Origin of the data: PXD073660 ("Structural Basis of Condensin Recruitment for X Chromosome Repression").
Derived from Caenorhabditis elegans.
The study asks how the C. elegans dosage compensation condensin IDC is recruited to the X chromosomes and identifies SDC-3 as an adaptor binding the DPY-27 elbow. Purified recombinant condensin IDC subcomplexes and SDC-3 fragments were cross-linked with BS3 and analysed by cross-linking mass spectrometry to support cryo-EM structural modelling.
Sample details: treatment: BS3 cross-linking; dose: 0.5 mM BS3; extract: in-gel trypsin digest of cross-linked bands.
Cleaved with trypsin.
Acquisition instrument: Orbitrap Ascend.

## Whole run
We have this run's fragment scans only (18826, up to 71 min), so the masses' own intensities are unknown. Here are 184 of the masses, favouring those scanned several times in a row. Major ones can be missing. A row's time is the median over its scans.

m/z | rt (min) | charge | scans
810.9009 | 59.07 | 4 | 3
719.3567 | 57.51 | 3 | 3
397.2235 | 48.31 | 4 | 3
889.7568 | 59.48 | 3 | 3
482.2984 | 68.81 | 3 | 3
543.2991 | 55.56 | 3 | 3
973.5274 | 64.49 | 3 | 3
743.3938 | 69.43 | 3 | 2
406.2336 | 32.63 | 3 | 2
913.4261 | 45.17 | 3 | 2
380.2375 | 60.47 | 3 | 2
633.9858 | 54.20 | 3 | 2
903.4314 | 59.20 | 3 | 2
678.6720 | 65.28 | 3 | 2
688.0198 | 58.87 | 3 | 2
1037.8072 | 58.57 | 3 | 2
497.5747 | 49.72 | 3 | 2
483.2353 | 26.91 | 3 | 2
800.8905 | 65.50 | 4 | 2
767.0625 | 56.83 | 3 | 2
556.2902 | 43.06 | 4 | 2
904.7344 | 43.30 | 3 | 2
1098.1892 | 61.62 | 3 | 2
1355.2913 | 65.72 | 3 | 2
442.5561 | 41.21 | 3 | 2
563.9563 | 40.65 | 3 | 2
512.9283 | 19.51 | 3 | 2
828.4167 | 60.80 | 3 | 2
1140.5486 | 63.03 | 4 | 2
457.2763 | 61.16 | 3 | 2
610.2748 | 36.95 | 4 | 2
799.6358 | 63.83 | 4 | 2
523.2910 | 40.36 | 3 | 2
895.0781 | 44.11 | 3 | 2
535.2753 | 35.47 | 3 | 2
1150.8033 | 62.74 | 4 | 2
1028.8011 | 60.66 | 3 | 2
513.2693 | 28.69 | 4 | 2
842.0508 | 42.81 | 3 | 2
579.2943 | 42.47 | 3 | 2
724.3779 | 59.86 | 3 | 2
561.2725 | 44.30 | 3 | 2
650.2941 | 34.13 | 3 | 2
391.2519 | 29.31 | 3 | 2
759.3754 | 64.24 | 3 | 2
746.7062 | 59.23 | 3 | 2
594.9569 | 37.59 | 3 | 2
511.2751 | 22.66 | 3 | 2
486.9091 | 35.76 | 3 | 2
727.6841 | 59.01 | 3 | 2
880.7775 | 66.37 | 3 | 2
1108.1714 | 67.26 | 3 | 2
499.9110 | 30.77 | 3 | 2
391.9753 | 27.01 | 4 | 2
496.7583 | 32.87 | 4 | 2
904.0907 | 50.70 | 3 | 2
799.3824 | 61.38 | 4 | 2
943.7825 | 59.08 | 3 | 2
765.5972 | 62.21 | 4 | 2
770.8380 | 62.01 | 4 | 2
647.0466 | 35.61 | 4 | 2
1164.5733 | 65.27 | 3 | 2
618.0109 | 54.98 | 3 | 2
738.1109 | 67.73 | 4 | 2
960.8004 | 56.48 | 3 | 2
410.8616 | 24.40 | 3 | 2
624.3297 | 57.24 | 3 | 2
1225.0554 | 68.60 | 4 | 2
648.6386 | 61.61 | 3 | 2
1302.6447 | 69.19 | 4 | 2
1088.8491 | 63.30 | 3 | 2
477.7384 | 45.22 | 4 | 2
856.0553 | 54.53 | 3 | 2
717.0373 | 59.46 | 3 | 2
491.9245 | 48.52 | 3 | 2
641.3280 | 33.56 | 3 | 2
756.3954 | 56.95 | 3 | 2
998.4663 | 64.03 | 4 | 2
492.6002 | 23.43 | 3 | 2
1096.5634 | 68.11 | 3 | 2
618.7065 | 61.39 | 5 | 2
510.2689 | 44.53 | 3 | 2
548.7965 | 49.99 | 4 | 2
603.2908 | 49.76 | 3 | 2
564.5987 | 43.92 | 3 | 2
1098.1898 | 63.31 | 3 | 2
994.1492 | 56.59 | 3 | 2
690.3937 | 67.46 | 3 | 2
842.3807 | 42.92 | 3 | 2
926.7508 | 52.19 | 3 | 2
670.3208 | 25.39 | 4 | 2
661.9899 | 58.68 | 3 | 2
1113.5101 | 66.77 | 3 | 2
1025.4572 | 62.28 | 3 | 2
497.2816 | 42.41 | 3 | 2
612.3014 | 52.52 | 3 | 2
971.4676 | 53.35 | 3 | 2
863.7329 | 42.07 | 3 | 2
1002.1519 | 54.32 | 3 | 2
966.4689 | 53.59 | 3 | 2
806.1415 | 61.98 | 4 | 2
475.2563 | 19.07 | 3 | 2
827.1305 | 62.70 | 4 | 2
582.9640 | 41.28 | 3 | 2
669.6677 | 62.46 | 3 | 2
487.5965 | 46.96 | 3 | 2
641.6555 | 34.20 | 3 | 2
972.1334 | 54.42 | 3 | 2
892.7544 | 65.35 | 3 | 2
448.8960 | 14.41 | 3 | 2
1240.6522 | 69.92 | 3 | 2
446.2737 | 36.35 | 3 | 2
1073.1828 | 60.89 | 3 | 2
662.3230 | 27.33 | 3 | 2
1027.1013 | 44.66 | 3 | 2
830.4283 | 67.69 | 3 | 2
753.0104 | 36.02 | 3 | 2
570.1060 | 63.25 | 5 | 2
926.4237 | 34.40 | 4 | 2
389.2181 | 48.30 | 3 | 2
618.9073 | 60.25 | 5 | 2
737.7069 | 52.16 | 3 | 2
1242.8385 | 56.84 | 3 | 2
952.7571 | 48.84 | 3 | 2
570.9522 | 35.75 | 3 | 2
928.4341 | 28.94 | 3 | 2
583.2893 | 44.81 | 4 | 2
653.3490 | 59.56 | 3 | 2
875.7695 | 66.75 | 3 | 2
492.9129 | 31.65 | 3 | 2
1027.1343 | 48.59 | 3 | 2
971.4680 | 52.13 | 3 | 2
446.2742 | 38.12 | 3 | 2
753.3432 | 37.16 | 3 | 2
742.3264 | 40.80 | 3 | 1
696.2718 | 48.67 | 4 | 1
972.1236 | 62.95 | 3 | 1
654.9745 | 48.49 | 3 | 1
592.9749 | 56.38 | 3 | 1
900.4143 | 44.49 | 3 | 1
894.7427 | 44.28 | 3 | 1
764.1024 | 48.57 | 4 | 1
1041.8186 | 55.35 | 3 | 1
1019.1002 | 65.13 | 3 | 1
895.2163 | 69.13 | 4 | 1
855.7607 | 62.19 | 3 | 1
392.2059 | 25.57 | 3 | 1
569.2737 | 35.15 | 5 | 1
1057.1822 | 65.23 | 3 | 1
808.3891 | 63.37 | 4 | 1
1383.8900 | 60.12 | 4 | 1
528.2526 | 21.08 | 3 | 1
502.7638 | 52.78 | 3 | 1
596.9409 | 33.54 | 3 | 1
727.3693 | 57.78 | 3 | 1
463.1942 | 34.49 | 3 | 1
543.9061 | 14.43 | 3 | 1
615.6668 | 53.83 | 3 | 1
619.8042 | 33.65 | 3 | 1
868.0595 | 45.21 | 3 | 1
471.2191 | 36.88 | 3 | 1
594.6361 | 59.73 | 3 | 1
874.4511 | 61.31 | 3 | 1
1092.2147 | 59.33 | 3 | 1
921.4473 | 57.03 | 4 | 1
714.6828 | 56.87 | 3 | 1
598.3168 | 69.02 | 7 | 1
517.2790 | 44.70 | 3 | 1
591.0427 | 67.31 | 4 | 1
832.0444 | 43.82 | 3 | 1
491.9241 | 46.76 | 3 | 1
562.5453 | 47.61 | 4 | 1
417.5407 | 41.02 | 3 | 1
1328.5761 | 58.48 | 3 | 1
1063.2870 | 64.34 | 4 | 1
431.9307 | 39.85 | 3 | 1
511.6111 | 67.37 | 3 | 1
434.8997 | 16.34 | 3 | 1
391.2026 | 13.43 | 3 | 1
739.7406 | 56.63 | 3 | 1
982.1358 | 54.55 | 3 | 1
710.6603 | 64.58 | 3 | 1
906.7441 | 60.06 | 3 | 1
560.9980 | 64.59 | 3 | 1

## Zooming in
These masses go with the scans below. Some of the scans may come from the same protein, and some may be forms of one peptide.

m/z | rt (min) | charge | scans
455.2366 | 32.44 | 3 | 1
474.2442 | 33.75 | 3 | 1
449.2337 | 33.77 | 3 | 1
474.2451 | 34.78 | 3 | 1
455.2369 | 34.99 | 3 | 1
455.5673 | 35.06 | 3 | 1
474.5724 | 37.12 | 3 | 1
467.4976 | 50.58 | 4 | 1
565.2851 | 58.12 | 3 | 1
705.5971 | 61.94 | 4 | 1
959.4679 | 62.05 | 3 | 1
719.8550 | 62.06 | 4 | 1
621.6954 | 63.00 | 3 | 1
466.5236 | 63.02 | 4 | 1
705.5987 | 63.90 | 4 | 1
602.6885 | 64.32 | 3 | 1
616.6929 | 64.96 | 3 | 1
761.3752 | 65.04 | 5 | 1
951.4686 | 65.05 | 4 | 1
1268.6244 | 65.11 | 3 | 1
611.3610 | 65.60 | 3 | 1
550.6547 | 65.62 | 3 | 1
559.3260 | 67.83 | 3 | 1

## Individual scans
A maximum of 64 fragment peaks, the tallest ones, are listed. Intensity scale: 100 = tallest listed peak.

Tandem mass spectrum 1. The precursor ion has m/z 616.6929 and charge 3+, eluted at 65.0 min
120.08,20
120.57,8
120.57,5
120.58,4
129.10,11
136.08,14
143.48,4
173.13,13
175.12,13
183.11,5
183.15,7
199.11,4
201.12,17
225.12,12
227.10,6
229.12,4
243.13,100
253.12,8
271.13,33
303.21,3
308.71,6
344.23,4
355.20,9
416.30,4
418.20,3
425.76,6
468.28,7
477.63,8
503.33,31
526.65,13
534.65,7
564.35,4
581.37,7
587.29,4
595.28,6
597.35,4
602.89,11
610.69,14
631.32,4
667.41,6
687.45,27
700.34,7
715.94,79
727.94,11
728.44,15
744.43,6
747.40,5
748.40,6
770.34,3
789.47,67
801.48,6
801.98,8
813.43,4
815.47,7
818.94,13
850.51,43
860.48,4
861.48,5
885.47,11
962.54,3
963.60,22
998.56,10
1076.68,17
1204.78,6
Call: [+42.0106]-DIFPEKLIYALSIKR
Confidence: 70%
Other contenders: none
Protein: Condensin complex subunit dpy-26 (dpy-26, G5EGE9), if the peptide is right
Peak annotations: 120.08 Imm-F; 136.08 Imm-Y; 173.13 int LS-28; 175.12 y1; 183.11 int LS-18; 199.11 int PE-28; 201.12 int LS; 227.10 int PE; 243.13 a2; 253.12 b2-18; 271.13 b2; 303.21 y2; 308.71 y5^2; 344.23 y6^2; 355.20 int PEK; 416.30 y3; 418.20 b3; 425.76 y7^2; 468.28 int PEKL; 477.63 y12^3; 503.33 y4; 526.65 y13^3; 564.35 y14^3; 581.37 int PEKLI; 602.89 y10^2; 610.69 precursor-18^3; 667.41 y11^2; 687.45 y6; 715.94 y12^2; 744.43 int PEKLIY; 789.47 y13^2; 850.51 y7; 885.47 b7; 963.60 y8; 998.56 b8; 1076.68 y9; 1204.78 y10

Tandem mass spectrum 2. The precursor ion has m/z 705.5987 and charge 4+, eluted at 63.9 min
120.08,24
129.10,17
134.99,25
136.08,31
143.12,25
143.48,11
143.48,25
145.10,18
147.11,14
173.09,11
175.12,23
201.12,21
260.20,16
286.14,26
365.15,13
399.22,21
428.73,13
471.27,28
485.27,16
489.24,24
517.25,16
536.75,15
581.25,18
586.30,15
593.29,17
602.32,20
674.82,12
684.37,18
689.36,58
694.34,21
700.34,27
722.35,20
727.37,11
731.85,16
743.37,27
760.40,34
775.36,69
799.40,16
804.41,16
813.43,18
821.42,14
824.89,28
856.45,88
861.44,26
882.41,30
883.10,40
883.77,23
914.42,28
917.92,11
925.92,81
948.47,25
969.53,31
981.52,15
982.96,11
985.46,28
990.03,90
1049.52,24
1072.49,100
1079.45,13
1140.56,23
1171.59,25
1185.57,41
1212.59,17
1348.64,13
Call: ATDLRADLLSDVSNYISADDTAHDLK
Confidence: 99%
Other contenders: none
Protein: Condensin complex subunit dpy-26 (dpy-26, G5EGE9)
Peak annotations: 129.10 y1-18; 136.08 Imm-Y; 145.10 a2; 147.11 y1; 173.09 b2; 201.12 int LS; 260.20 y2; 365.15 int SNY; 428.73 b8^2; 485.27 b9^2; 536.75 y10^2; 586.30 b11^2; 593.29 y11^2; 674.82 y12^2; 684.37 y6; 727.37 b14-18^2; 731.85 y13^2; 743.37 b7; 775.36 y14^2; 799.40 y7; 824.89 y15^2; 856.45 b8; 882.41 y16^2; 883.10 y24^3; 914.42 y8; 925.92 y17^2; 969.53 b9; 985.46 y9; 1072.49 y10; 1171.59 b11; 1185.57 y11; 1348.64 y12

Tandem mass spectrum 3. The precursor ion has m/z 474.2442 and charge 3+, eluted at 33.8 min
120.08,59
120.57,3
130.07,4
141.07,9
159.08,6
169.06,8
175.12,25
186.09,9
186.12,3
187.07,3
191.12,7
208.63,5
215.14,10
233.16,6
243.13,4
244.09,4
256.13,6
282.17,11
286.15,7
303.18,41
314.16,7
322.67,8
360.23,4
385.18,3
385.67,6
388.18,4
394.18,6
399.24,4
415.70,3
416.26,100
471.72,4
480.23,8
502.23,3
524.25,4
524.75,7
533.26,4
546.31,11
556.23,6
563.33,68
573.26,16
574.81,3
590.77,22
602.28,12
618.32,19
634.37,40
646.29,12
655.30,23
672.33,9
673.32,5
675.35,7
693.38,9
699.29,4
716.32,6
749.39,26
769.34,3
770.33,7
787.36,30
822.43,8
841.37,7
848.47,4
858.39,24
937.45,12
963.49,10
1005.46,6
Call: ANSK[+57.0215]DVDAFLQR
Confidence: 85%
Other contenders: none
Protein: Condensin complex subunit dpy-26 (dpy-26, G5EGE9)
Peak annotations: 120.08 Imm-F; 159.08 int DA-28; 169.06 b2-17; 175.12 y1; 186.09 b2; 187.07 int DA; 208.63 y3^2; 282.17 y4^2; 286.15 y2-17; 303.18 y2; 385.18 b7-18^2; 385.67 b7-17^2; 388.18 int SK[+57.0215]D; 394.18 b7^2; 399.24 y3-17; 416.26 y3; 502.23 int NSK[+57.0215]D; 556.23 b5-17; 563.33 y4; 573.26 b5; 574.81 y9^2; 618.32 y10^2; 634.37 y5; 672.33 b6; 675.35 y11^2; 749.39 y6; 769.34 b7-18; 770.33 b7-17; 787.36 b7; 841.37 b8-17; 848.47 y7; 858.39 b8; 963.49 y8; 1005.46 b9

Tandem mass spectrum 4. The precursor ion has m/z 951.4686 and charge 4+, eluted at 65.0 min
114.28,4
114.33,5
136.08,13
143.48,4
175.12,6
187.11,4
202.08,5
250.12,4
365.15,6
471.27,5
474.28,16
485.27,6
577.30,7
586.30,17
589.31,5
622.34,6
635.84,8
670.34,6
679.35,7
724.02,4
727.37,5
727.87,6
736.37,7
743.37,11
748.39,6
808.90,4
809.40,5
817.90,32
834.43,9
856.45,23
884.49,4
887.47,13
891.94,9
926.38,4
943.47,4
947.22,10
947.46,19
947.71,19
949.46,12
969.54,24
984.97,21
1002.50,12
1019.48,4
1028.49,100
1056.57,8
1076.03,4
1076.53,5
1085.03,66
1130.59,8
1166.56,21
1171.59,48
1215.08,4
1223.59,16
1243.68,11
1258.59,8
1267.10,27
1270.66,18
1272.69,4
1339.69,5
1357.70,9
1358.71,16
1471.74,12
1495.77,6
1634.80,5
Compared with scan 2, this peptide measures about 983.48 Da heavier. The peaks in common include scan 2's b7, b8, b9, b9^2, b11 and b11^2. Shifted by that mass, divided by the ion's charge: that scan's y1 to 1130.59 (y9 here), y2 to 1243.68 (y10 here), y10^2 to 1028.49 (y18^2 here), y11^2 to 1085.03 (y19^2 here), y12^2 to 1166.56 (y20^2 here).
Call: ATDLRADLLSDVSNYISADDTAHDLKDANIDWLR
Confidence: 99%
Other contenders: none
Protein: Condensin complex subunit dpy-26 (dpy-26, G5EGE9)
Peak annotations: 136.08 Imm-Y; 175.12 y1; 187.11 int VS; 202.08 int SN; 365.15 int SNY; 474.28 y3; 485.27 b9^2; 577.30 b11-18^2; 586.30 b11^2; 589.31 y4; 622.34 y10^2; 635.84 b12^2; 670.34 b13-18^2; 679.35 b13^2; 727.37 b14-18^2; 727.87 b14-18^2+i; 736.37 b14^2; 743.37 b7; 748.39 y12^2; 808.90 b15-18^2; 809.40 b15-17^2; 817.90 b15^2; 834.43 y14^2; 856.45 b8; 887.47 y7; 891.94 y15^2; 947.22 precursor-17^4; 947.46 precursor-17^4+i; 947.71 precursor-17^4+2i; 949.46 y16^2; 969.54 b9; 984.97 y17^2; 1002.50 y8; 1019.48 y18-18^2; 1028.49 y18^2; 1056.57 b10; 1076.03 y19-18^2; 1076.53 y19-17^2; 1085.03 y19^2; 1130.59 y9; 1166.56 y20^2; 1171.59 b11; 1215.08 y21-17^2; 1223.59 y21^2; 1243.68 y10; 1258.59 y22-17^2; 1267.10 y22^2; 1270.66 b12; 1339.69 b13-18; 1357.70 b13; 1358.71 y11; 1471.74 b14; 1495.77 y12; 1634.80 b15

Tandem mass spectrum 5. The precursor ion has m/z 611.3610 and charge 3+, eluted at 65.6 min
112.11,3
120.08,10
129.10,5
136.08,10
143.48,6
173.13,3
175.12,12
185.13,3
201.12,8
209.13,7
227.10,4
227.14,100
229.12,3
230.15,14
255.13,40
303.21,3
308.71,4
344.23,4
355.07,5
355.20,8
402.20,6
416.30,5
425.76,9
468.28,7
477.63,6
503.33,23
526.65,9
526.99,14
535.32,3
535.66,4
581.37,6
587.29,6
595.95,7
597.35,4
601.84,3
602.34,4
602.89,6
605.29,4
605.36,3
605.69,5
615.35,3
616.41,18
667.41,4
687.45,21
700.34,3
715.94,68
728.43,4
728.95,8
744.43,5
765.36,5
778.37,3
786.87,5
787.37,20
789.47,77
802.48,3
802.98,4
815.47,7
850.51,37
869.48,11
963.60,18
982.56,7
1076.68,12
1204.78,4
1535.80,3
Call: [+26.0157]-DIFPEKLIYALSIKR
Confidence: 85%
Other contenders: none
Protein: Condensin complex subunit dpy-26 (dpy-26, G5EGE9)
Peak annotations: 120.08 Imm-F; 136.08 Imm-Y; 173.13 int LS-28; 175.12 y1; 185.13 int AL; 201.12 int LS; 227.10 int PE; 227.14 a2; 255.13 b2; 303.21 y2; 308.71 y5^2; 344.23 y6^2; 355.20 int PEK; 402.20 b3; 416.30 y3; 425.76 y7^2; 468.28 int PEKL; 477.63 y12^3; 503.33 y4; 526.65 y13^3; 526.99 y13^3+i; 581.37 int PEKLI; 602.89 y10^2; 605.36 precursor-18^3; 605.69 precursor-17^3; 616.41 y5; 667.41 y11^2; 687.45 y6; 715.94 y12^2; 744.43 int PEKLIY; 789.47 y13^2; 850.51 y7; 869.48 b7; 963.60 y8; 982.56 b8; 1076.68 y9; 1204.78 y10

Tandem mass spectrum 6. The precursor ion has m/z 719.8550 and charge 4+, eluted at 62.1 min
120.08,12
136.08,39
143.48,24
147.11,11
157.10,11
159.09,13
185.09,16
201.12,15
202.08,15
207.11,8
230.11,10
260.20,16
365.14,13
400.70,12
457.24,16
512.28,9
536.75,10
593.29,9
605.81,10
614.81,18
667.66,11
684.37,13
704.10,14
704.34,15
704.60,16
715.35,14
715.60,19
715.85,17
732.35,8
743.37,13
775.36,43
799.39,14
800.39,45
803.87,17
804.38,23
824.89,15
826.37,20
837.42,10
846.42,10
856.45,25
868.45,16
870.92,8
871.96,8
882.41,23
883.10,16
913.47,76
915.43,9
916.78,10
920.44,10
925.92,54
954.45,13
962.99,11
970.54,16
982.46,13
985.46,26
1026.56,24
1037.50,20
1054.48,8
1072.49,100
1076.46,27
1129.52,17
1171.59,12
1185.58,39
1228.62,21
Compared with scan 2, this peptide measures about 57.03 Da heavier. The peaks in common include that scan's y10^2, y11, y11^2, y14^2, y15^2, y16^2, y17^2 and y24^3. Moved by the same mass, divided by the ion's charge: scan 2's b2 to 230.11, b7 to 800.39, b8 to 913.47, b8^2 to 457.24, b9 to 1026.56.
Call: [+57.0215]-ATDLRADLLSDVSNYISADDTAHDLK
Confidence: 50%
Other contenders: ATDLRAD[+57.0215]LLSDVSNYISADDTAHDLK [5%]; ATD[+57.0215]LRADLLSDVSNYISADDTAHDLK [5%]
These differ only in where the modification sits.
Protein: Condensin complex subunit dpy-26 (dpy-26, G5EGE9), if the peptide is right
Peak annotations (top candidate): 136.08 Imm-Y; 147.11 y1; 201.12 int LS; 202.08 int SN; 230.11 b2; 260.20 y2; 365.14 int SNY; 400.70 b7^2; 457.24 b8^2; 512.28 y4; 536.75 y10^2; 593.29 y11^2; 605.81 b11-18^2; 614.81 b11^2; 684.37 y6; 715.35 precursor-18^4; 715.60 precursor-17^4; 715.85 precursor-17^4+i; 775.36 y14^2; 799.39 y7; 800.39 b7; 824.89 y15^2; 846.42 b15^2; 882.41 y16^2; 883.10 y24^3; 913.47 b8; 916.78 y25^3; 925.92 y17^2; 982.46 y18^2; 985.46 y9; 1026.56 b9; 1054.48 y10-18; 1072.49 y10; 1185.58 y11; 1228.62 b11

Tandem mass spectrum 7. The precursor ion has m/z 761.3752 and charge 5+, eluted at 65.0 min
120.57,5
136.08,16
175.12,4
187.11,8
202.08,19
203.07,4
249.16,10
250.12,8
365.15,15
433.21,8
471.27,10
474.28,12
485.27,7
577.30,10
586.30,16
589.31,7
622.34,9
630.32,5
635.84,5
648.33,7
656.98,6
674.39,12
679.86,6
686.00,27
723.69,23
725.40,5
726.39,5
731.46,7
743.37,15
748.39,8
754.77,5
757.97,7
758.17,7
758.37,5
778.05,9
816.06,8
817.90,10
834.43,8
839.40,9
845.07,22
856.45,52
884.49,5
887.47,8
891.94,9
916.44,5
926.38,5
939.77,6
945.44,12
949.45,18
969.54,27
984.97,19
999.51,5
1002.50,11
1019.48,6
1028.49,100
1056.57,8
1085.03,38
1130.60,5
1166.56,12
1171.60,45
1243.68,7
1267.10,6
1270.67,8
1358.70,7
The same neutral mass as scan 4, in a different charge state and at about the same time. Shared peaks include scan 4's y14^2, y15^2, y16^2, y17^2, y18^2, y19^2, y20^2 and y22^2.
Call: ATDLRADLLSDVSNYISADDTAHDLKDANIDWLR
Confidence: 99%
Other contenders: none
Protein: Condensin complex subunit dpy-26 (dpy-26, G5EGE9)
Peak annotations: 136.08 Imm-Y; 175.12 y1; 187.11 int VS; 202.08 int SN; 203.07 int SD; 365.15 int SNY; 474.28 y3; 485.27 b9^2; 577.30 b11-18^2; 586.30 b11^2; 589.31 y4; 622.34 y10^2; 635.84 b12^2; 656.98 y17^3; 679.86 y11^2; 686.00 y18^3; 723.69 y19^3; 743.37 b7; 748.39 y12^2; 757.97 precursor-17^5; 758.17 precursor-17^5+i; 758.37 precursor-17^5+2i; 778.05 y20^3; 816.06 y21^3; 817.90 b15^2; 834.43 y14^2; 845.07 y22^3; 856.45 b8; 887.47 y7; 891.94 y15^2; 916.44 y24^3; 945.44 y25^3; 949.45 y16^2; 969.54 b9; 984.97 y17^2; 1002.50 y8; 1019.48 y18-18^2; 1028.49 y18^2; 1056.57 b10; 1085.03 y19^2; 1130.60 y9; 1166.56 y20^2; 1171.60 b11; 1243.68 y10; 1267.10 y22^2; 1270.67 b12; 1358.70 y11

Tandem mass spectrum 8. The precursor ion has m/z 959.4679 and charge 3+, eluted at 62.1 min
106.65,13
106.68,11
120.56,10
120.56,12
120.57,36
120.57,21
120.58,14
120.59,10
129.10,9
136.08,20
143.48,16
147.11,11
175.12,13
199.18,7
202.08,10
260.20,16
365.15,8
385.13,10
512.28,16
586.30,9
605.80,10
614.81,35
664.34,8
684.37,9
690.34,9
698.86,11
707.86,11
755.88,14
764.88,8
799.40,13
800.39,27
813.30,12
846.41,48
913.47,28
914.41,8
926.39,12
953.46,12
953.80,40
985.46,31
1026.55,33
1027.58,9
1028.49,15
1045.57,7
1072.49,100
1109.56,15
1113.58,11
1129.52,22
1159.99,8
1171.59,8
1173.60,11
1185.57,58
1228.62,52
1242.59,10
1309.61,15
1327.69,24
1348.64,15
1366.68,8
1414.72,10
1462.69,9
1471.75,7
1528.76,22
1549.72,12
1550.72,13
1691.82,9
Call: ATDLRAD[+57.0215]LLSDVSNYISADDTAHDLK
Confidence: 25%
Other contenders: ATD[+57.0215]LRADLLSDVSNYISADDTAHDLK [25%]; [+57.0215]-ATDLRADLLSDVSNYISADDTAHDLK [15%]
These differ only in where the modification sits.
Protein: Condensin complex subunit dpy-26 (dpy-26, G5EGE9), if the peptide is right
Peak annotations (top candidate): 129.10 y1-18; 136.08 Imm-Y; 147.11 y1; 202.08 int SN; 260.20 y2; 365.15 int SNY; 512.28 y4; 605.80 b11-18^2; 614.81 b11^2; 664.34 b12^2; 684.37 y6; 698.86 b13-18^2; 707.86 b13^2; 755.88 b14-18^2; 764.88 b14^2; 799.40 y7; 800.39 b7; 846.41 b15^2; 913.47 b8; 953.46 precursor-18^3; 953.80 precursor-17^3; 985.46 y9; 1026.55 b9; 1072.49 y10; 1113.58 b10; 1185.57 y11; 1228.62 b11; 1242.59 b23-18^2; 1327.69 b12; 1348.64 y12; 1414.72 b13; 1462.69 y13; 1528.76 b14; 1549.72 y14; 1550.72 y14+i; 1691.82 b15

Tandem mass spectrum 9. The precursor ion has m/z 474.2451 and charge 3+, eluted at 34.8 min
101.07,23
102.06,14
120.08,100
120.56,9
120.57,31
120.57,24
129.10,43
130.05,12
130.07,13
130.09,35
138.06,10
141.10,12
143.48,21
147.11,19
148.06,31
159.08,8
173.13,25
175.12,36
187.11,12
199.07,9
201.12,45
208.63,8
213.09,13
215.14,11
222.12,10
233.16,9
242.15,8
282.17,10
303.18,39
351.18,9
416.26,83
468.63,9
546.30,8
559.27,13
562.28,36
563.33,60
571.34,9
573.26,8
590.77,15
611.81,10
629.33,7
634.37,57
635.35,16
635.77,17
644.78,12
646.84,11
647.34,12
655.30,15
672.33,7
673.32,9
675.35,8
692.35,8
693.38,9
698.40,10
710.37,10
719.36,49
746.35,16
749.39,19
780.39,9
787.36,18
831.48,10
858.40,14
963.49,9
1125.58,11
Call: ANSK[+57.0215]DVDAFLQR
Confidence: 40%
Other contenders: [+57.0215]-ANSKDVDAFLQR [30%]
These differ only in where the modification sits.
Protein: Condensin complex subunit dpy-26 (dpy-26, G5EGE9), if the peptide is right
Peak annotations (top candidate): 101.07 Imm-Q; 120.08 Imm-F; 175.12 y1; 208.63 y3^2; 282.17 y4^2; 303.18 y2; 416.26 y3; 546.30 y4-17; 563.33 y4; 573.26 b5; 634.37 y5; 672.33 b6; 675.35 y11^2; 749.39 y6; 787.36 b7; 858.40 b8; 963.49 y8

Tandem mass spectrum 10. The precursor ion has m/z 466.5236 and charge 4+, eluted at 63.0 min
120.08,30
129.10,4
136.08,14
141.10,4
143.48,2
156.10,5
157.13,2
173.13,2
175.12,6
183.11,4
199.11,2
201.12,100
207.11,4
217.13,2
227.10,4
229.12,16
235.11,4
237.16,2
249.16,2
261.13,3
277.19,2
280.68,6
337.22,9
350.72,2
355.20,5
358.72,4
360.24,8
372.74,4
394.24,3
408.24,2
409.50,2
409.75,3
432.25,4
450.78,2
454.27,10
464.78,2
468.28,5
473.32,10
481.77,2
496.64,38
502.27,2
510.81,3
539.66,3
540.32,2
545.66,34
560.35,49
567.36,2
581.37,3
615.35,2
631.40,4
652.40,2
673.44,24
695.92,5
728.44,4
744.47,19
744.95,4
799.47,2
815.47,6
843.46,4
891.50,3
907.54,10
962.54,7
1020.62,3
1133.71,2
Call: DIFPEKLIYALSIK[+57.0215]R
Confidence: 90%
Other contenders: none
Protein: Condensin complex subunit dpy-26 (dpy-26, G5EGE9)
Peak annotations: 120.08 Imm-F; 136.08 Imm-Y; 175.12 y1; 199.11 int PE-28; 201.12 a2; 207.11 int YA-28; 227.10 int PE; 229.12 b2; 235.11 int YA; 237.16 y3^2; 280.68 y4^2; 337.22 y5^2; 355.20 int PEK; 360.24 y2; 372.74 y6^2; 409.50 y13^4; 409.75 y13^4+i; 454.27 y7^2; 468.28 int PEKL; 473.32 y3; 496.64 y12^3; 502.27 int FPEK; 510.81 y8^2; 545.66 y13^3; 560.35 y4; 567.36 y9^2; 581.37 int PEKLI; 631.40 y10^2; 673.44 y5; 695.92 y11^2; 744.47 y6; 815.47 a7; 843.46 b7; 907.54 y7; 1020.62 y8; 1133.71 y9

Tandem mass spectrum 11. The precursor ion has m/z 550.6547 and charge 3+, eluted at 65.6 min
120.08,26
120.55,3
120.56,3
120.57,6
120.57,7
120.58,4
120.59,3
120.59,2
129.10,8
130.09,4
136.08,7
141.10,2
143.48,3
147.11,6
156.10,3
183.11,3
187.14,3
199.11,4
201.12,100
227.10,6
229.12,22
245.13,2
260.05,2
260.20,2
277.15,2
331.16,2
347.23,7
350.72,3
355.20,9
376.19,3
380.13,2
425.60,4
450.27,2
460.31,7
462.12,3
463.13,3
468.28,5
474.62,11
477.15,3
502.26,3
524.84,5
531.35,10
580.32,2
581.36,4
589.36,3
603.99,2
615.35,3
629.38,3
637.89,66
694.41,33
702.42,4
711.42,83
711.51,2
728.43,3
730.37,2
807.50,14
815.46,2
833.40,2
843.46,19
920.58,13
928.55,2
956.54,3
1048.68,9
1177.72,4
Against scan 10, the neutral mass is about 213.12 Da lighter. Shared peaks include that scan's b2 and b7. Shifted by that mass: scan 10's y2 to 147.11 (y1 here), y3 to 260.20 (y2 here), y4 to 347.23 (y3 here), y5 to 460.31 (y4 here), y6 to 531.35 (y5 here).
Call: DIFPEKLIYALSIK
Confidence: 99%
Other contenders: none
Protein: Condensin complex subunit dpy-26 (dpy-26, G5EGE9)
Peak annotations: 120.08 Imm-F; 129.10 y1-18; 130.09 y1-17; 136.08 Imm-Y; 147.11 y1; 199.11 int PE-28; 201.12 a2; 227.10 int PE; 229.12 b2; 245.13 int FP; 260.20 y2; 277.15 int IY; 347.23 y3; 355.20 int PEK; 376.19 b3; 425.60 y11^3; 460.31 y4; 468.28 int PEKL; 474.62 y12^3; 502.26 int FPEK; 524.84 y9^2; 531.35 y5; 581.36 int PEKLI; 589.36 y10^2; 637.89 y11^2; 694.41 y6; 702.42 y12-18^2; 711.42 y12^2; 730.37 b6; 807.50 y7; 815.46 a7; 843.46 b7; 920.58 y8; 928.55 a8; 956.54 b8; 1048.68 y9; 1177.72 y10

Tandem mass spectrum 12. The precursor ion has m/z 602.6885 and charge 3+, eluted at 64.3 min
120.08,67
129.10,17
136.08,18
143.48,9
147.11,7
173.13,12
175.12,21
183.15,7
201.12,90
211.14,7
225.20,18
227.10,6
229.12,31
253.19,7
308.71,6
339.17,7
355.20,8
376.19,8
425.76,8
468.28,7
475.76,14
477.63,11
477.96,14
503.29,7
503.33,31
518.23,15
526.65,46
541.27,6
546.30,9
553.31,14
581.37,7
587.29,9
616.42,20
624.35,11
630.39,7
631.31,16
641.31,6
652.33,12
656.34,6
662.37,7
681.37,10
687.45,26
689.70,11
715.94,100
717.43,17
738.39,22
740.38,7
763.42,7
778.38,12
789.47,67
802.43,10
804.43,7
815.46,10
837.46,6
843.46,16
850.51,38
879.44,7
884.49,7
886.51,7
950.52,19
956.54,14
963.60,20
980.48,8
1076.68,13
Against scan 10, this peptide measures about 57.02 Da lighter. Shared peaks include that scan's b2, b7 and y1. Shifted by that mass, divided by the ion's charge: scan 10's y4 to 503.33, y5^2 to 308.71, y6 to 687.45, y7 to 850.51, y7^2 to 425.76.
Call: DIFPEKLIYALSIKR
Confidence: 99%
Other contenders: none
Protein: Condensin complex subunit dpy-26 (dpy-26, G5EGE9)
Peak annotations: 120.08 Imm-F; 136.08 Imm-Y; 175.12 y1; 201.12 a2; 227.10 int PE; 229.12 b2; 308.71 y5^2; 355.20 int PEK; 376.19 b3; 425.76 y7^2; 468.28 int PEKL; 477.63 y12^3; 477.96 y12^3+i; 503.33 y4; 526.65 y13^3; 581.37 int PEKLI; 687.45 y6; 715.94 y12^2; 789.47 y13^2; 815.46 a7; 843.46 b7; 850.51 y7; 956.54 b8; 963.60 y8; 1076.68 y9

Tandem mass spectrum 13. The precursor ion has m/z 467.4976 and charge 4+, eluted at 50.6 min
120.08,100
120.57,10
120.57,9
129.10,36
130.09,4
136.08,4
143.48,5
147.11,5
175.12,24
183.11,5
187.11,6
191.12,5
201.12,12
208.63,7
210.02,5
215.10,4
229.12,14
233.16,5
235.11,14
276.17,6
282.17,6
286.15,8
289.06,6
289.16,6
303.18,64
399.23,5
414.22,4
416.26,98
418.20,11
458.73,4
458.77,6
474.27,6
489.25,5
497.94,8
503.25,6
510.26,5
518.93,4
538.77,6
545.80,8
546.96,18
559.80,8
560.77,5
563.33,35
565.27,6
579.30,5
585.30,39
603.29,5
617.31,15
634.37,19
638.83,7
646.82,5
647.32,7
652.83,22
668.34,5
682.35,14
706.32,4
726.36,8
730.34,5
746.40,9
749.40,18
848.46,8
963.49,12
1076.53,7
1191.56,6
Against scan 3, the neutral mass is about 446.25 Da heavier. The peaks in common include scan 3's y3, y3^2, y4, y4^2, y5, y6, y7 and y8. Shifted by that mass, divided by the ion's charge: that scan's b7^2 to 617.31 (b11^2 here).
Call: IDFKANSKDVDAFLQR
Confidence: 99%
Other contenders: none
Protein: Condensin complex subunit dpy-26 (dpy-26, G5EGE9)
Peak annotations: 120.08 Imm-F; 175.12 y1; 187.11 int DV-28; 201.12 a2; 208.63 y3^2; 215.10 int DV; 229.12 b2; 276.17 int FK; 282.17 y4^2; 286.15 y2-17; 303.18 y2; 399.23 y3-17; 416.26 y3; 497.94 y13^3; 510.26 b9^2; 546.96 y14^3; 559.80 b10^2; 563.33 y4; 585.30 y15^3; 617.31 b11^2; 634.37 y5; 652.83 b12^2; 682.35 y12^2; 726.36 b13^2; 746.40 y13^2; 749.40 y6; 848.46 y7; 963.49 y8

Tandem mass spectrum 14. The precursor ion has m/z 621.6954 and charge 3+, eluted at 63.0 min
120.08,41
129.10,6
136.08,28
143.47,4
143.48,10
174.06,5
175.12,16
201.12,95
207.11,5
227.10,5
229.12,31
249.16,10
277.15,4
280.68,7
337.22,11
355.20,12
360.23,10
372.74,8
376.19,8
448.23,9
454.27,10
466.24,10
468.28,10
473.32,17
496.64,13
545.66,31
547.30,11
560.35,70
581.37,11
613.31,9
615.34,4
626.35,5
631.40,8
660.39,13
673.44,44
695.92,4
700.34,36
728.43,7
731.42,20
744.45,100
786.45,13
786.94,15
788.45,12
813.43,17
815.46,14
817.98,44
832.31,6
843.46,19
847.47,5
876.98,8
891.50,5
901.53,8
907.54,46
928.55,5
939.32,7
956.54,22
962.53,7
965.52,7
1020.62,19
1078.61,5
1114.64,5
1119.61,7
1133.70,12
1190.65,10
The same neutral mass as scan 10, in a different charge state and at about the same time. Shared peaks include scan 10's y7, y7^2, y8, y9, y10^2, y11^2, y12^3 and y13^3.
Call: DIFPEKLIYALSIK[+57.0215]R
Confidence: 90%
Other contenders: none
Protein: Condensin complex subunit dpy-26 (dpy-26, G5EGE9)
Peak annotations: 120.08 Imm-F; 136.08 Imm-Y; 175.12 y1; 201.12 a2; 227.10 int PE; 229.12 b2; 249.16 int IY-28; 277.15 int IY; 280.68 y4^2; 337.22 y5^2; 355.20 int PEK; 360.23 y2; 372.74 y6^2; 376.19 b3; 454.27 y7^2; 468.28 int PEKL; 473.32 y3; 496.64 y12^3; 545.66 y13^3; 560.35 y4; 581.37 int PEKLI; 631.40 y10^2; 673.44 y5; 695.92 y11^2; 744.45 y12^2; 815.46 a7; 817.98 y13^2; 843.46 b7; 907.54 y7; 928.55 a8; 956.54 b8; 1020.62 y8; 1119.61 b9; 1133.70 y9; 1190.65 b10

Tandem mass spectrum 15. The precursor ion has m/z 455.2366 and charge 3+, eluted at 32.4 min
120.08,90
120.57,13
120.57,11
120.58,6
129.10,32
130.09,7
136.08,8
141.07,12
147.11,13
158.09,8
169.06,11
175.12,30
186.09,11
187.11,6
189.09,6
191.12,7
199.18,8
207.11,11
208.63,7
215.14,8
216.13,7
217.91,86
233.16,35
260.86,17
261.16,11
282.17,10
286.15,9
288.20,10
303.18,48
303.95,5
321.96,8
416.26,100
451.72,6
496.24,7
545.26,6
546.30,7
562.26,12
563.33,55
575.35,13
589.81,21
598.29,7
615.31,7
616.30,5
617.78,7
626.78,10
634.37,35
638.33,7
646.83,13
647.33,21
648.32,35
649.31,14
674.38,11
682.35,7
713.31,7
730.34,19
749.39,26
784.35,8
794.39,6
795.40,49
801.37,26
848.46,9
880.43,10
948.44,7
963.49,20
Against scan 3, the neutral mass is about 57.02 Da lighter. Shared peaks include scan 3's y3, y3^2, y4, y4^2, y5, y6, y7 and y8. Shifted by that mass, divided by the ion's charge: scan 3's b6 to 615.31, b7 to 730.34, b8 to 801.37, b9 to 948.44, y9^2 to 546.30.
Call: ANSKDVDAFLQR
Confidence: 99%
Other contenders: none
Protein: Condensin complex subunit dpy-26 (dpy-26, G5EGE9)
Peak annotations: 120.08 Imm-F; 158.09 a2; 169.06 b2-17; 175.12 y1; 186.09 b2; 208.63 y3^2; 216.13 int SK; 233.16 int FL-28; 261.16 int FL; 282.17 y4^2; 286.15 y2-17; 303.18 y2; 416.26 y3; 546.30 y9^2; 563.33 y4; 589.81 y10^2; 598.29 b6-17; 615.31 b6; 634.37 y5; 638.33 y11-17^2; 646.83 y11^2; 682.35 precursor^2; 713.31 b7-17; 730.34 b7; 749.39 y6; 784.35 b8-17; 801.37 b8; 848.46 y7; 948.44 b9; 963.49 y8

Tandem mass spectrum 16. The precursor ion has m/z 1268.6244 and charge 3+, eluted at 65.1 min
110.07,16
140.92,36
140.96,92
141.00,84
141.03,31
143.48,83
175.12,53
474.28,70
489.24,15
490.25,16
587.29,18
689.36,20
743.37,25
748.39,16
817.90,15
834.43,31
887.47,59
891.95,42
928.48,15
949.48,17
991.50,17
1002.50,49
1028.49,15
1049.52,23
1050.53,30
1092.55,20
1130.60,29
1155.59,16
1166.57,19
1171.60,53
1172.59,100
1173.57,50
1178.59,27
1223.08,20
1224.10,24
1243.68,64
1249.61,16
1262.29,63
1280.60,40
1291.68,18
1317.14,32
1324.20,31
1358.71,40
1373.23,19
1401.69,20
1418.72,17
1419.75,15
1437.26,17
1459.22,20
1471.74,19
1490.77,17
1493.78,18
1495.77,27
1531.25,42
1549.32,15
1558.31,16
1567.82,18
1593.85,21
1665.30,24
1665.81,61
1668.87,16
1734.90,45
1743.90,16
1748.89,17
Call: ATDLRADLLSDVSNYISADDTAHDLKDANIDWLR as its M+1 isotope
Confidence: 90%
Other contenders: none
Protein: Condensin complex subunit dpy-26 (dpy-26, G5EGE9)
Peak annotations: 110.07 Imm-H; 175.12 y1; 474.28 y3; 743.37 b7; 748.39 y12^2; 817.90 b15^2; 834.43 y14^2; 887.47 y7; 891.95 y15^2; 1002.50 y8; 1028.49 y18^2; 1130.60 y9; 1166.57 y20^2; 1171.60 b11; 1172.59 y31^3; 1223.08 b23^2; 1243.68 y10; 1262.29 precursor-18^3; 1280.60 b24^2; 1358.71 y11; 1471.74 b14; 1495.77 y12; 1665.30 b31^2; 1665.81 b31^2+i

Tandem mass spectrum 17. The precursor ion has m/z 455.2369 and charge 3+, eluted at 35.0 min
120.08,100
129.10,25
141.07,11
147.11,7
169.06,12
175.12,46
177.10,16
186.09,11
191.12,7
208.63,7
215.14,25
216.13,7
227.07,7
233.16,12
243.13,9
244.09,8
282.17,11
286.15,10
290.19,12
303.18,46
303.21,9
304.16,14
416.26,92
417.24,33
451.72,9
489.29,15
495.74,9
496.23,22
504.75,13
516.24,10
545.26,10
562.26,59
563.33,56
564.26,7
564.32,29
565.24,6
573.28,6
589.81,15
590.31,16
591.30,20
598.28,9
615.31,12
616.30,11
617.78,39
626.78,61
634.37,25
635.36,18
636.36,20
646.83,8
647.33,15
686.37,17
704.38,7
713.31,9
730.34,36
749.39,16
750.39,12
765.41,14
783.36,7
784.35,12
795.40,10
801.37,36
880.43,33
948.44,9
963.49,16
Same precursor as scan 15, but 3 min later. The peaks in common include that scan's y3^2, y4, y4^2, y5, y6, y8, y10^2 and y11^2.
Call: ANSKDVDAFLQR
Confidence: 99%
Other contenders: none
Protein: Condensin complex subunit dpy-26 (dpy-26, G5EGE9)
Peak annotations: 120.08 Imm-F; 169.06 b2-17; 175.12 y1; 186.09 b2; 208.63 y3^2; 216.13 int SK; 282.17 y4^2; 286.15 y2-17; 303.18 y2; 416.26 y3; 516.24 b5; 563.33 y4; 589.81 y10^2; 590.31 y10^2+i; 598.28 b6-17; 615.31 b6; 634.37 y5; 646.83 y11^2; 713.31 b7-17; 730.34 b7; 749.39 y6; 783.36 b8-18; 784.35 b8-17; 801.37 b8; 948.44 b9; 963.49 y8
Probably co-isolated: IEDQDEFWKR [z=3] - 243.13 b2; 303.21 y2; 489.29 y3; 636.36 y4; 765.41 y5; 880.43 y6

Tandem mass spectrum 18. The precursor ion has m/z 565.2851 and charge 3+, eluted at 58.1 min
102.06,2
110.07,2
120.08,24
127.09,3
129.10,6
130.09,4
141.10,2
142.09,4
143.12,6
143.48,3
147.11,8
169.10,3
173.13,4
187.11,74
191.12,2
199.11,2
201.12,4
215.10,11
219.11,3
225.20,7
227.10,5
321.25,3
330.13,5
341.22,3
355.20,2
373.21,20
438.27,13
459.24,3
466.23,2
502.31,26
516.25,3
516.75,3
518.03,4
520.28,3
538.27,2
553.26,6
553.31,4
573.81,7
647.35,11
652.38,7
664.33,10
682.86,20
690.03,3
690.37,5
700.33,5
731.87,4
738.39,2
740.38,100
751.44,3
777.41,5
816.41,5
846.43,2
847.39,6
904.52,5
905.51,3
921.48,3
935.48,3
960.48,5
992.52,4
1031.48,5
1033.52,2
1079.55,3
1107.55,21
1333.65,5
Call: DVDAFLQ[+0.9840]RDIFPEK
Confidence: 95%
Other contenders: none
Protein: Condensin complex subunit dpy-26 (dpy-26, G5EGE9)
Peak annotations: 102.06 Imm-E; 120.08 Imm-F; 129.10 y1-18; 130.09 y1-17; 147.11 y1; 187.11 y3^2; 191.12 int AF-28; 199.11 int PE-28; 215.10 b2; 219.11 int AF; 227.10 int PE; 330.13 b3; 355.20 y3-18; 373.21 y3; 520.28 y4; 573.81 y9^2; 647.35 y10^2; 682.86 y11^2; 740.38 y12^2; 1033.52 y8

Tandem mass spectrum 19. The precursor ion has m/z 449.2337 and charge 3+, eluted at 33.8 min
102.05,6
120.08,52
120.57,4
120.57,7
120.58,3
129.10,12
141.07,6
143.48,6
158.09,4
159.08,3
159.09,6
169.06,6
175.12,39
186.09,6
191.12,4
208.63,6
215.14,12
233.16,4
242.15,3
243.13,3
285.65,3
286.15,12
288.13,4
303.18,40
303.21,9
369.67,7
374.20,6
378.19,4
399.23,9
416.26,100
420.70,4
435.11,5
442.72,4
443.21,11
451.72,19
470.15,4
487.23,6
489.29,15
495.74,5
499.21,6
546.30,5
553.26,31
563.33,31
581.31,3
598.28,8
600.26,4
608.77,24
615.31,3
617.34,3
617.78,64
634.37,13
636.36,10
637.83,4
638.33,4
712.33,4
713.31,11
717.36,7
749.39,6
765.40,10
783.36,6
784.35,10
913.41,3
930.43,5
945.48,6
Call: ANSKDVD[-18.0106]AFLQR
Confidence: 40%
Other contenders: ANSKD[-18.0106]VDAFLQR [40%]
These differ only in where the modification sits.
Protein: Condensin complex subunit dpy-26 (dpy-26, G5EGE9)
Peak annotations (top candidate): 120.08 Imm-F; 158.09 a2; 169.06 b2-17; 175.12 y1; 186.09 b2; 208.63 y3^2; 242.15 int LQ; 286.15 y2-17; 303.18 y2; 399.23 y3-17; 416.26 y3; 499.21 b5-17; 546.30 y4-17; 563.33 y4; 598.28 b6-17; 615.31 b6; 617.34 y5-17; 634.37 y5; 637.83 y11^2; 638.33 y11^2+i; 712.33 b7; 783.36 b8; 913.41 b9-17; 930.43 b9; 945.48 y8

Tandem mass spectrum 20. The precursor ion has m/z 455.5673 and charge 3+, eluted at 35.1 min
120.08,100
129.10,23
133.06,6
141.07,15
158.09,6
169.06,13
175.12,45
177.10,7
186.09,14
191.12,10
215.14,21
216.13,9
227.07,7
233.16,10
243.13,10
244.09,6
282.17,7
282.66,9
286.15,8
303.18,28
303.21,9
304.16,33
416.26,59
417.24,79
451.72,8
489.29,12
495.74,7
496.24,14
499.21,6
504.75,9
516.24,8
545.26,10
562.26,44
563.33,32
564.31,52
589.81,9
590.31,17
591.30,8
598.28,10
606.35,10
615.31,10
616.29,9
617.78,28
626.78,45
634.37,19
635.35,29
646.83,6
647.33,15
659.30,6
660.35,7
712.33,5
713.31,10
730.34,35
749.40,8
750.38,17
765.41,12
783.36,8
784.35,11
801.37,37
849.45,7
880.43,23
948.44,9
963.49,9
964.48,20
Compared with scan 17, the neutral mass is about 0.99 Da heavier. Shared peaks include that scan's b2, b5, b6, b7, b8, b9 and y1. Shifted by that mass, divided by the ion's charge: that scan's y2 to 304.16, y3 to 417.24, y4 to 564.31, y4^2 to 282.66, y5 to 635.35.
Call: ANSKDVDAFLQ[+0.9840]R
Confidence: 70%
Other contenders: ANSKDVDAFLQR as its M+1 isotope [20%]
A deamidated peptide is hard to tell from a heavier isotope of the unmodified one.
Protein: Condensin complex subunit dpy-26 (dpy-26, G5EGE9)
Peak annotations (top candidate): 120.08 Imm-F; 158.09 a2; 169.06 b2-17; 175.12 y1; 186.09 b2; 215.14 int LQ[+0.9840]-28; 216.13 int SK; 243.13 int LQ[+0.9840]; 282.66 y4^2; 286.15 y2-18; 304.16 y2; 417.24 y3; 499.21 b5-17; 516.24 b5; 564.31 y4; 590.31 y10^2; 598.28 b6-17; 615.31 b6; 635.35 y5; 647.33 y11^2; 712.33 b7-18; 713.31 b7-17; 730.34 b7; 750.38 y6; 783.36 b8-18; 784.35 b8-17; 801.37 b8; 849.45 y7; 948.44 b9; 964.48 y8

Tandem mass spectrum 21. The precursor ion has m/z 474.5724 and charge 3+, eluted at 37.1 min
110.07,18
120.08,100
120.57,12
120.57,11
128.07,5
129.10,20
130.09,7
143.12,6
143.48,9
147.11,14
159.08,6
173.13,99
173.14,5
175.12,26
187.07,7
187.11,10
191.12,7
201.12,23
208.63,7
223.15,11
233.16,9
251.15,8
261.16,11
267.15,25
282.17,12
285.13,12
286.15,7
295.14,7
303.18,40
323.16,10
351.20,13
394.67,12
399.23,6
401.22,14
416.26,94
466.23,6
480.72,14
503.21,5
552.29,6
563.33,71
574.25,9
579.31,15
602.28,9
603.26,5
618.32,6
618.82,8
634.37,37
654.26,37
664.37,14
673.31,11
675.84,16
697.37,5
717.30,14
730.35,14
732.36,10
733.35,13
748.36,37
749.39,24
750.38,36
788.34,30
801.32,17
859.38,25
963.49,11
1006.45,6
Against scan 3, the neutral mass is about 0.98 Da heavier. The peaks in common include that scan's y2, y3, y3^2, y4, y4^2, y5, y6 and y8. Moved by the same mass, divided by the ion's charge: scan 3's b5 to 574.25, b6 to 673.31, b7 to 788.34, b7^2 to 394.67, b8 to 859.38.
Call: ANSK[+58.0055]DVDAFLQR
Confidence: 75%
Other contenders: none
Protein: Condensin complex subunit dpy-26 (dpy-26, G5EGE9), if the peptide is right
Peak annotations: 120.08 Imm-F; 159.08 int DA-28; 175.12 y1; 187.07 int DA; 208.63 y3^2; 282.17 y4^2; 286.15 y2-17; 303.18 y2; 394.67 b7^2; 399.23 y3-17; 416.26 y3; 503.21 int NSK[+58.0055]D; 563.33 y4; 574.25 b5; 618.82 y10^2; 634.37 y5; 673.31 b6; 675.84 y11^2; 732.36 y6-17; 749.39 y6; 788.34 b7; 859.38 b8; 963.49 y8; 1006.45 b9

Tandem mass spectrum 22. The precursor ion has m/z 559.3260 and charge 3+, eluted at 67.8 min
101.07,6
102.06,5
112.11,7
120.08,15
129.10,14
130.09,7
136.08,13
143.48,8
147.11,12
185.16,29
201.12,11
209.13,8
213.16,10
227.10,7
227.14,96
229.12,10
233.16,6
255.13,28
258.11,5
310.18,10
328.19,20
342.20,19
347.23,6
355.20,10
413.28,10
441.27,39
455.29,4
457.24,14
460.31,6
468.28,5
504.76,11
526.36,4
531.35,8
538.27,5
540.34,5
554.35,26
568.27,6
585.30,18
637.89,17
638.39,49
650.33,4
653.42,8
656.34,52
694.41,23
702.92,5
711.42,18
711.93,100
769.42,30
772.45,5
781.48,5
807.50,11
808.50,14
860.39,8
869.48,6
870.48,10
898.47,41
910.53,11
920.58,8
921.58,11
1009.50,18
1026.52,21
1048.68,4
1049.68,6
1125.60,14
Compared with scan 11, the neutral mass is about 26.01 Da heavier. Shared peaks include that scan's y4, y5, y6, y7, y8, y9, y11^2 and y12^2. Shifted by that mass: scan 11's b2 to 255.13, b7 to 869.48.
Call: [+26.0157]-DIFPEKLIYALSIK
Confidence: 85%
Other contenders: none
Protein: Condensin complex subunit dpy-26 (dpy-26, G5EGE9)
Peak annotations: 102.06 Imm-E; 120.08 Imm-F; 129.10 y1-18; 130.09 y1-17; 136.08 Imm-Y; 147.11 y1; 227.14 a2; 255.13 b2; 347.23 y3; 355.20 int PEK; 460.31 y4; 468.28 int PEKL; 531.35 y5; 637.89 y11^2; 694.41 y6; 711.42 y12^2; 807.50 y7; 869.48 b7; 920.58 y8; 1048.68 y9; 1049.68 y9+i

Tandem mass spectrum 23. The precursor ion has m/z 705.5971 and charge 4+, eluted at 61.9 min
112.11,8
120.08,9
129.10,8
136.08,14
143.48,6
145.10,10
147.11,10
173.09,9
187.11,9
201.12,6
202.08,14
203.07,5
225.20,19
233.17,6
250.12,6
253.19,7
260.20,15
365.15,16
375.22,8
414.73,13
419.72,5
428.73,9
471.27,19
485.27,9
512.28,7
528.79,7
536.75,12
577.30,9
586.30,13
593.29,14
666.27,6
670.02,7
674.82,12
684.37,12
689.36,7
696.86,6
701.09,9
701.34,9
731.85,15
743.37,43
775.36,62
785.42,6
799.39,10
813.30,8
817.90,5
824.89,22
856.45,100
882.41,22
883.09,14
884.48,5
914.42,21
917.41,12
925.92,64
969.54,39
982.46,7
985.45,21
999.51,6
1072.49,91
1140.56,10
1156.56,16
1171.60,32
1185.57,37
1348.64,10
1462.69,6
Same precursor as scan 2, but 2 min earlier. The peaks in common include that scan's y12, y12^2, y13^2, y14^2, y15^2, y16^2, y17^2 and y24^3.
Call: ATDLRADLLSDVSNYISADDTAHDLK
Confidence: 99%
Other contenders: none
Protein: Condensin complex subunit dpy-26 (dpy-26, G5EGE9)
Peak annotations: 129.10 y1-18; 136.08 Imm-Y; 145.10 a2; 147.11 y1; 173.09 b2; 187.11 int VS; 201.12 int LS; 202.08 int SN; 203.07 int SD; 260.20 y2; 365.15 int SNY; 375.22 y3; 419.72 b8-18^2; 428.73 b8^2; 485.27 b9^2; 512.28 y4; 528.79 b10^2; 536.75 y10^2; 577.30 b11-18^2; 586.30 b11^2; 593.29 y11^2; 674.82 y12^2; 684.37 y6; 701.09 precursor-18^4; 701.34 precursor-17^4; 731.85 y13^2; 743.37 b7; 775.36 y14^2; 799.39 y7; 817.90 b15^2; 824.89 y15^2; 856.45 b8; 882.41 y16^2; 883.09 y24^3; 914.42 y8; 917.41 y17-17^2; 925.92 y17^2; 969.54 b9; 982.46 y18^2; 985.45 y9; 1072.49 y10; 1171.60 b11; 1185.57 y11; 1348.64 y12; 1462.69 y13

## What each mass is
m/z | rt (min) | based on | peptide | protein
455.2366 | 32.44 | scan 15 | ANSKDVDAFLQR | dpy-26
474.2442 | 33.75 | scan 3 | ANSK[+57.0215]DVDAFLQR | dpy-26
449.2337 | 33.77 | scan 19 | ANSKDVD[-18.0106]AFLQR (site uncertain) | dpy-26
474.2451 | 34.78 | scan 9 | ANSK[+57.0215]DVDAFLQR (only a guess) | dpy-26, if the peptide is right
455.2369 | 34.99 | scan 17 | ANSKDVDAFLQR | dpy-26
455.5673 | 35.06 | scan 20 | ANSKDVDAFLQ[+0.9840]R (uncertain) | dpy-26
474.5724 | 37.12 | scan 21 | ANSK[+58.0055]DVDAFLQR (uncertain) | dpy-26, if the peptide is right
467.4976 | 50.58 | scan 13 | IDFKANSKDVDAFLQR | dpy-26
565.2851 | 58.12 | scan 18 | DVDAFLQ[+0.9840]RDIFPEK | dpy-26
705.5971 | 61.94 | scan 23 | ATDLRADLLSDVSNYISADDTAHDLK | dpy-26
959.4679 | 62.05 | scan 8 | ATDLRAD[+57.0215]LLSDVSNYISADDTAHDLK (only a guess) | dpy-26, if the peptide is right
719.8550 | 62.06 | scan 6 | [+57.0215]-ATDLRADLLSDVSNYISADDTAHDLK (uncertain) | dpy-26, if the peptide is right
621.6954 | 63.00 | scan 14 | DIFPEKLIYALSIK[+57.0215]R | dpy-26
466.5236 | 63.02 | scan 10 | DIFPEKLIYALSIK[+57.0215]R | dpy-26
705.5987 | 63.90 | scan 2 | ATDLRADLLSDVSNYISADDTAHDLK | dpy-26
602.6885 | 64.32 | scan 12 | DIFPEKLIYALSIKR | dpy-26
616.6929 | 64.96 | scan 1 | [+42.0106]-DIFPEKLIYALSIKR (uncertain) | dpy-26, if the peptide is right
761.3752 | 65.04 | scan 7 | ATDLRADLLSDVSNYISADDTAHDLKDANIDWLR | dpy-26
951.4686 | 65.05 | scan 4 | ATDLRADLLSDVSNYISADDTAHDLKDANIDWLR | dpy-26
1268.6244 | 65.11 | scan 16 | ATDLRADLLSDVSNYISADDTAHDLKDANIDWLR as its M+1 isotope | dpy-26
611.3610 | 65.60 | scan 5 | [+26.0157]-DIFPEKLIYALSIKR | dpy-26
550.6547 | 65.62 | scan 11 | DIFPEKLIYALSIK | dpy-26
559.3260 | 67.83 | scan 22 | [+26.0157]-DIFPEKLIYALSIK | dpy-26

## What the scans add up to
- Scans 2, 3, 4, 5, 7, 10, 11, 12, 13, 14, 15, 16, 17, 18, 19, 20, 22 and 23: 7 peptides of Condensin complex subunit dpy-26 (dpy-26, G5EGE9). These scans cover residues 199-263 of its 1263 residues. Scans 1, 6, 8, 9 and 21 may belong here too.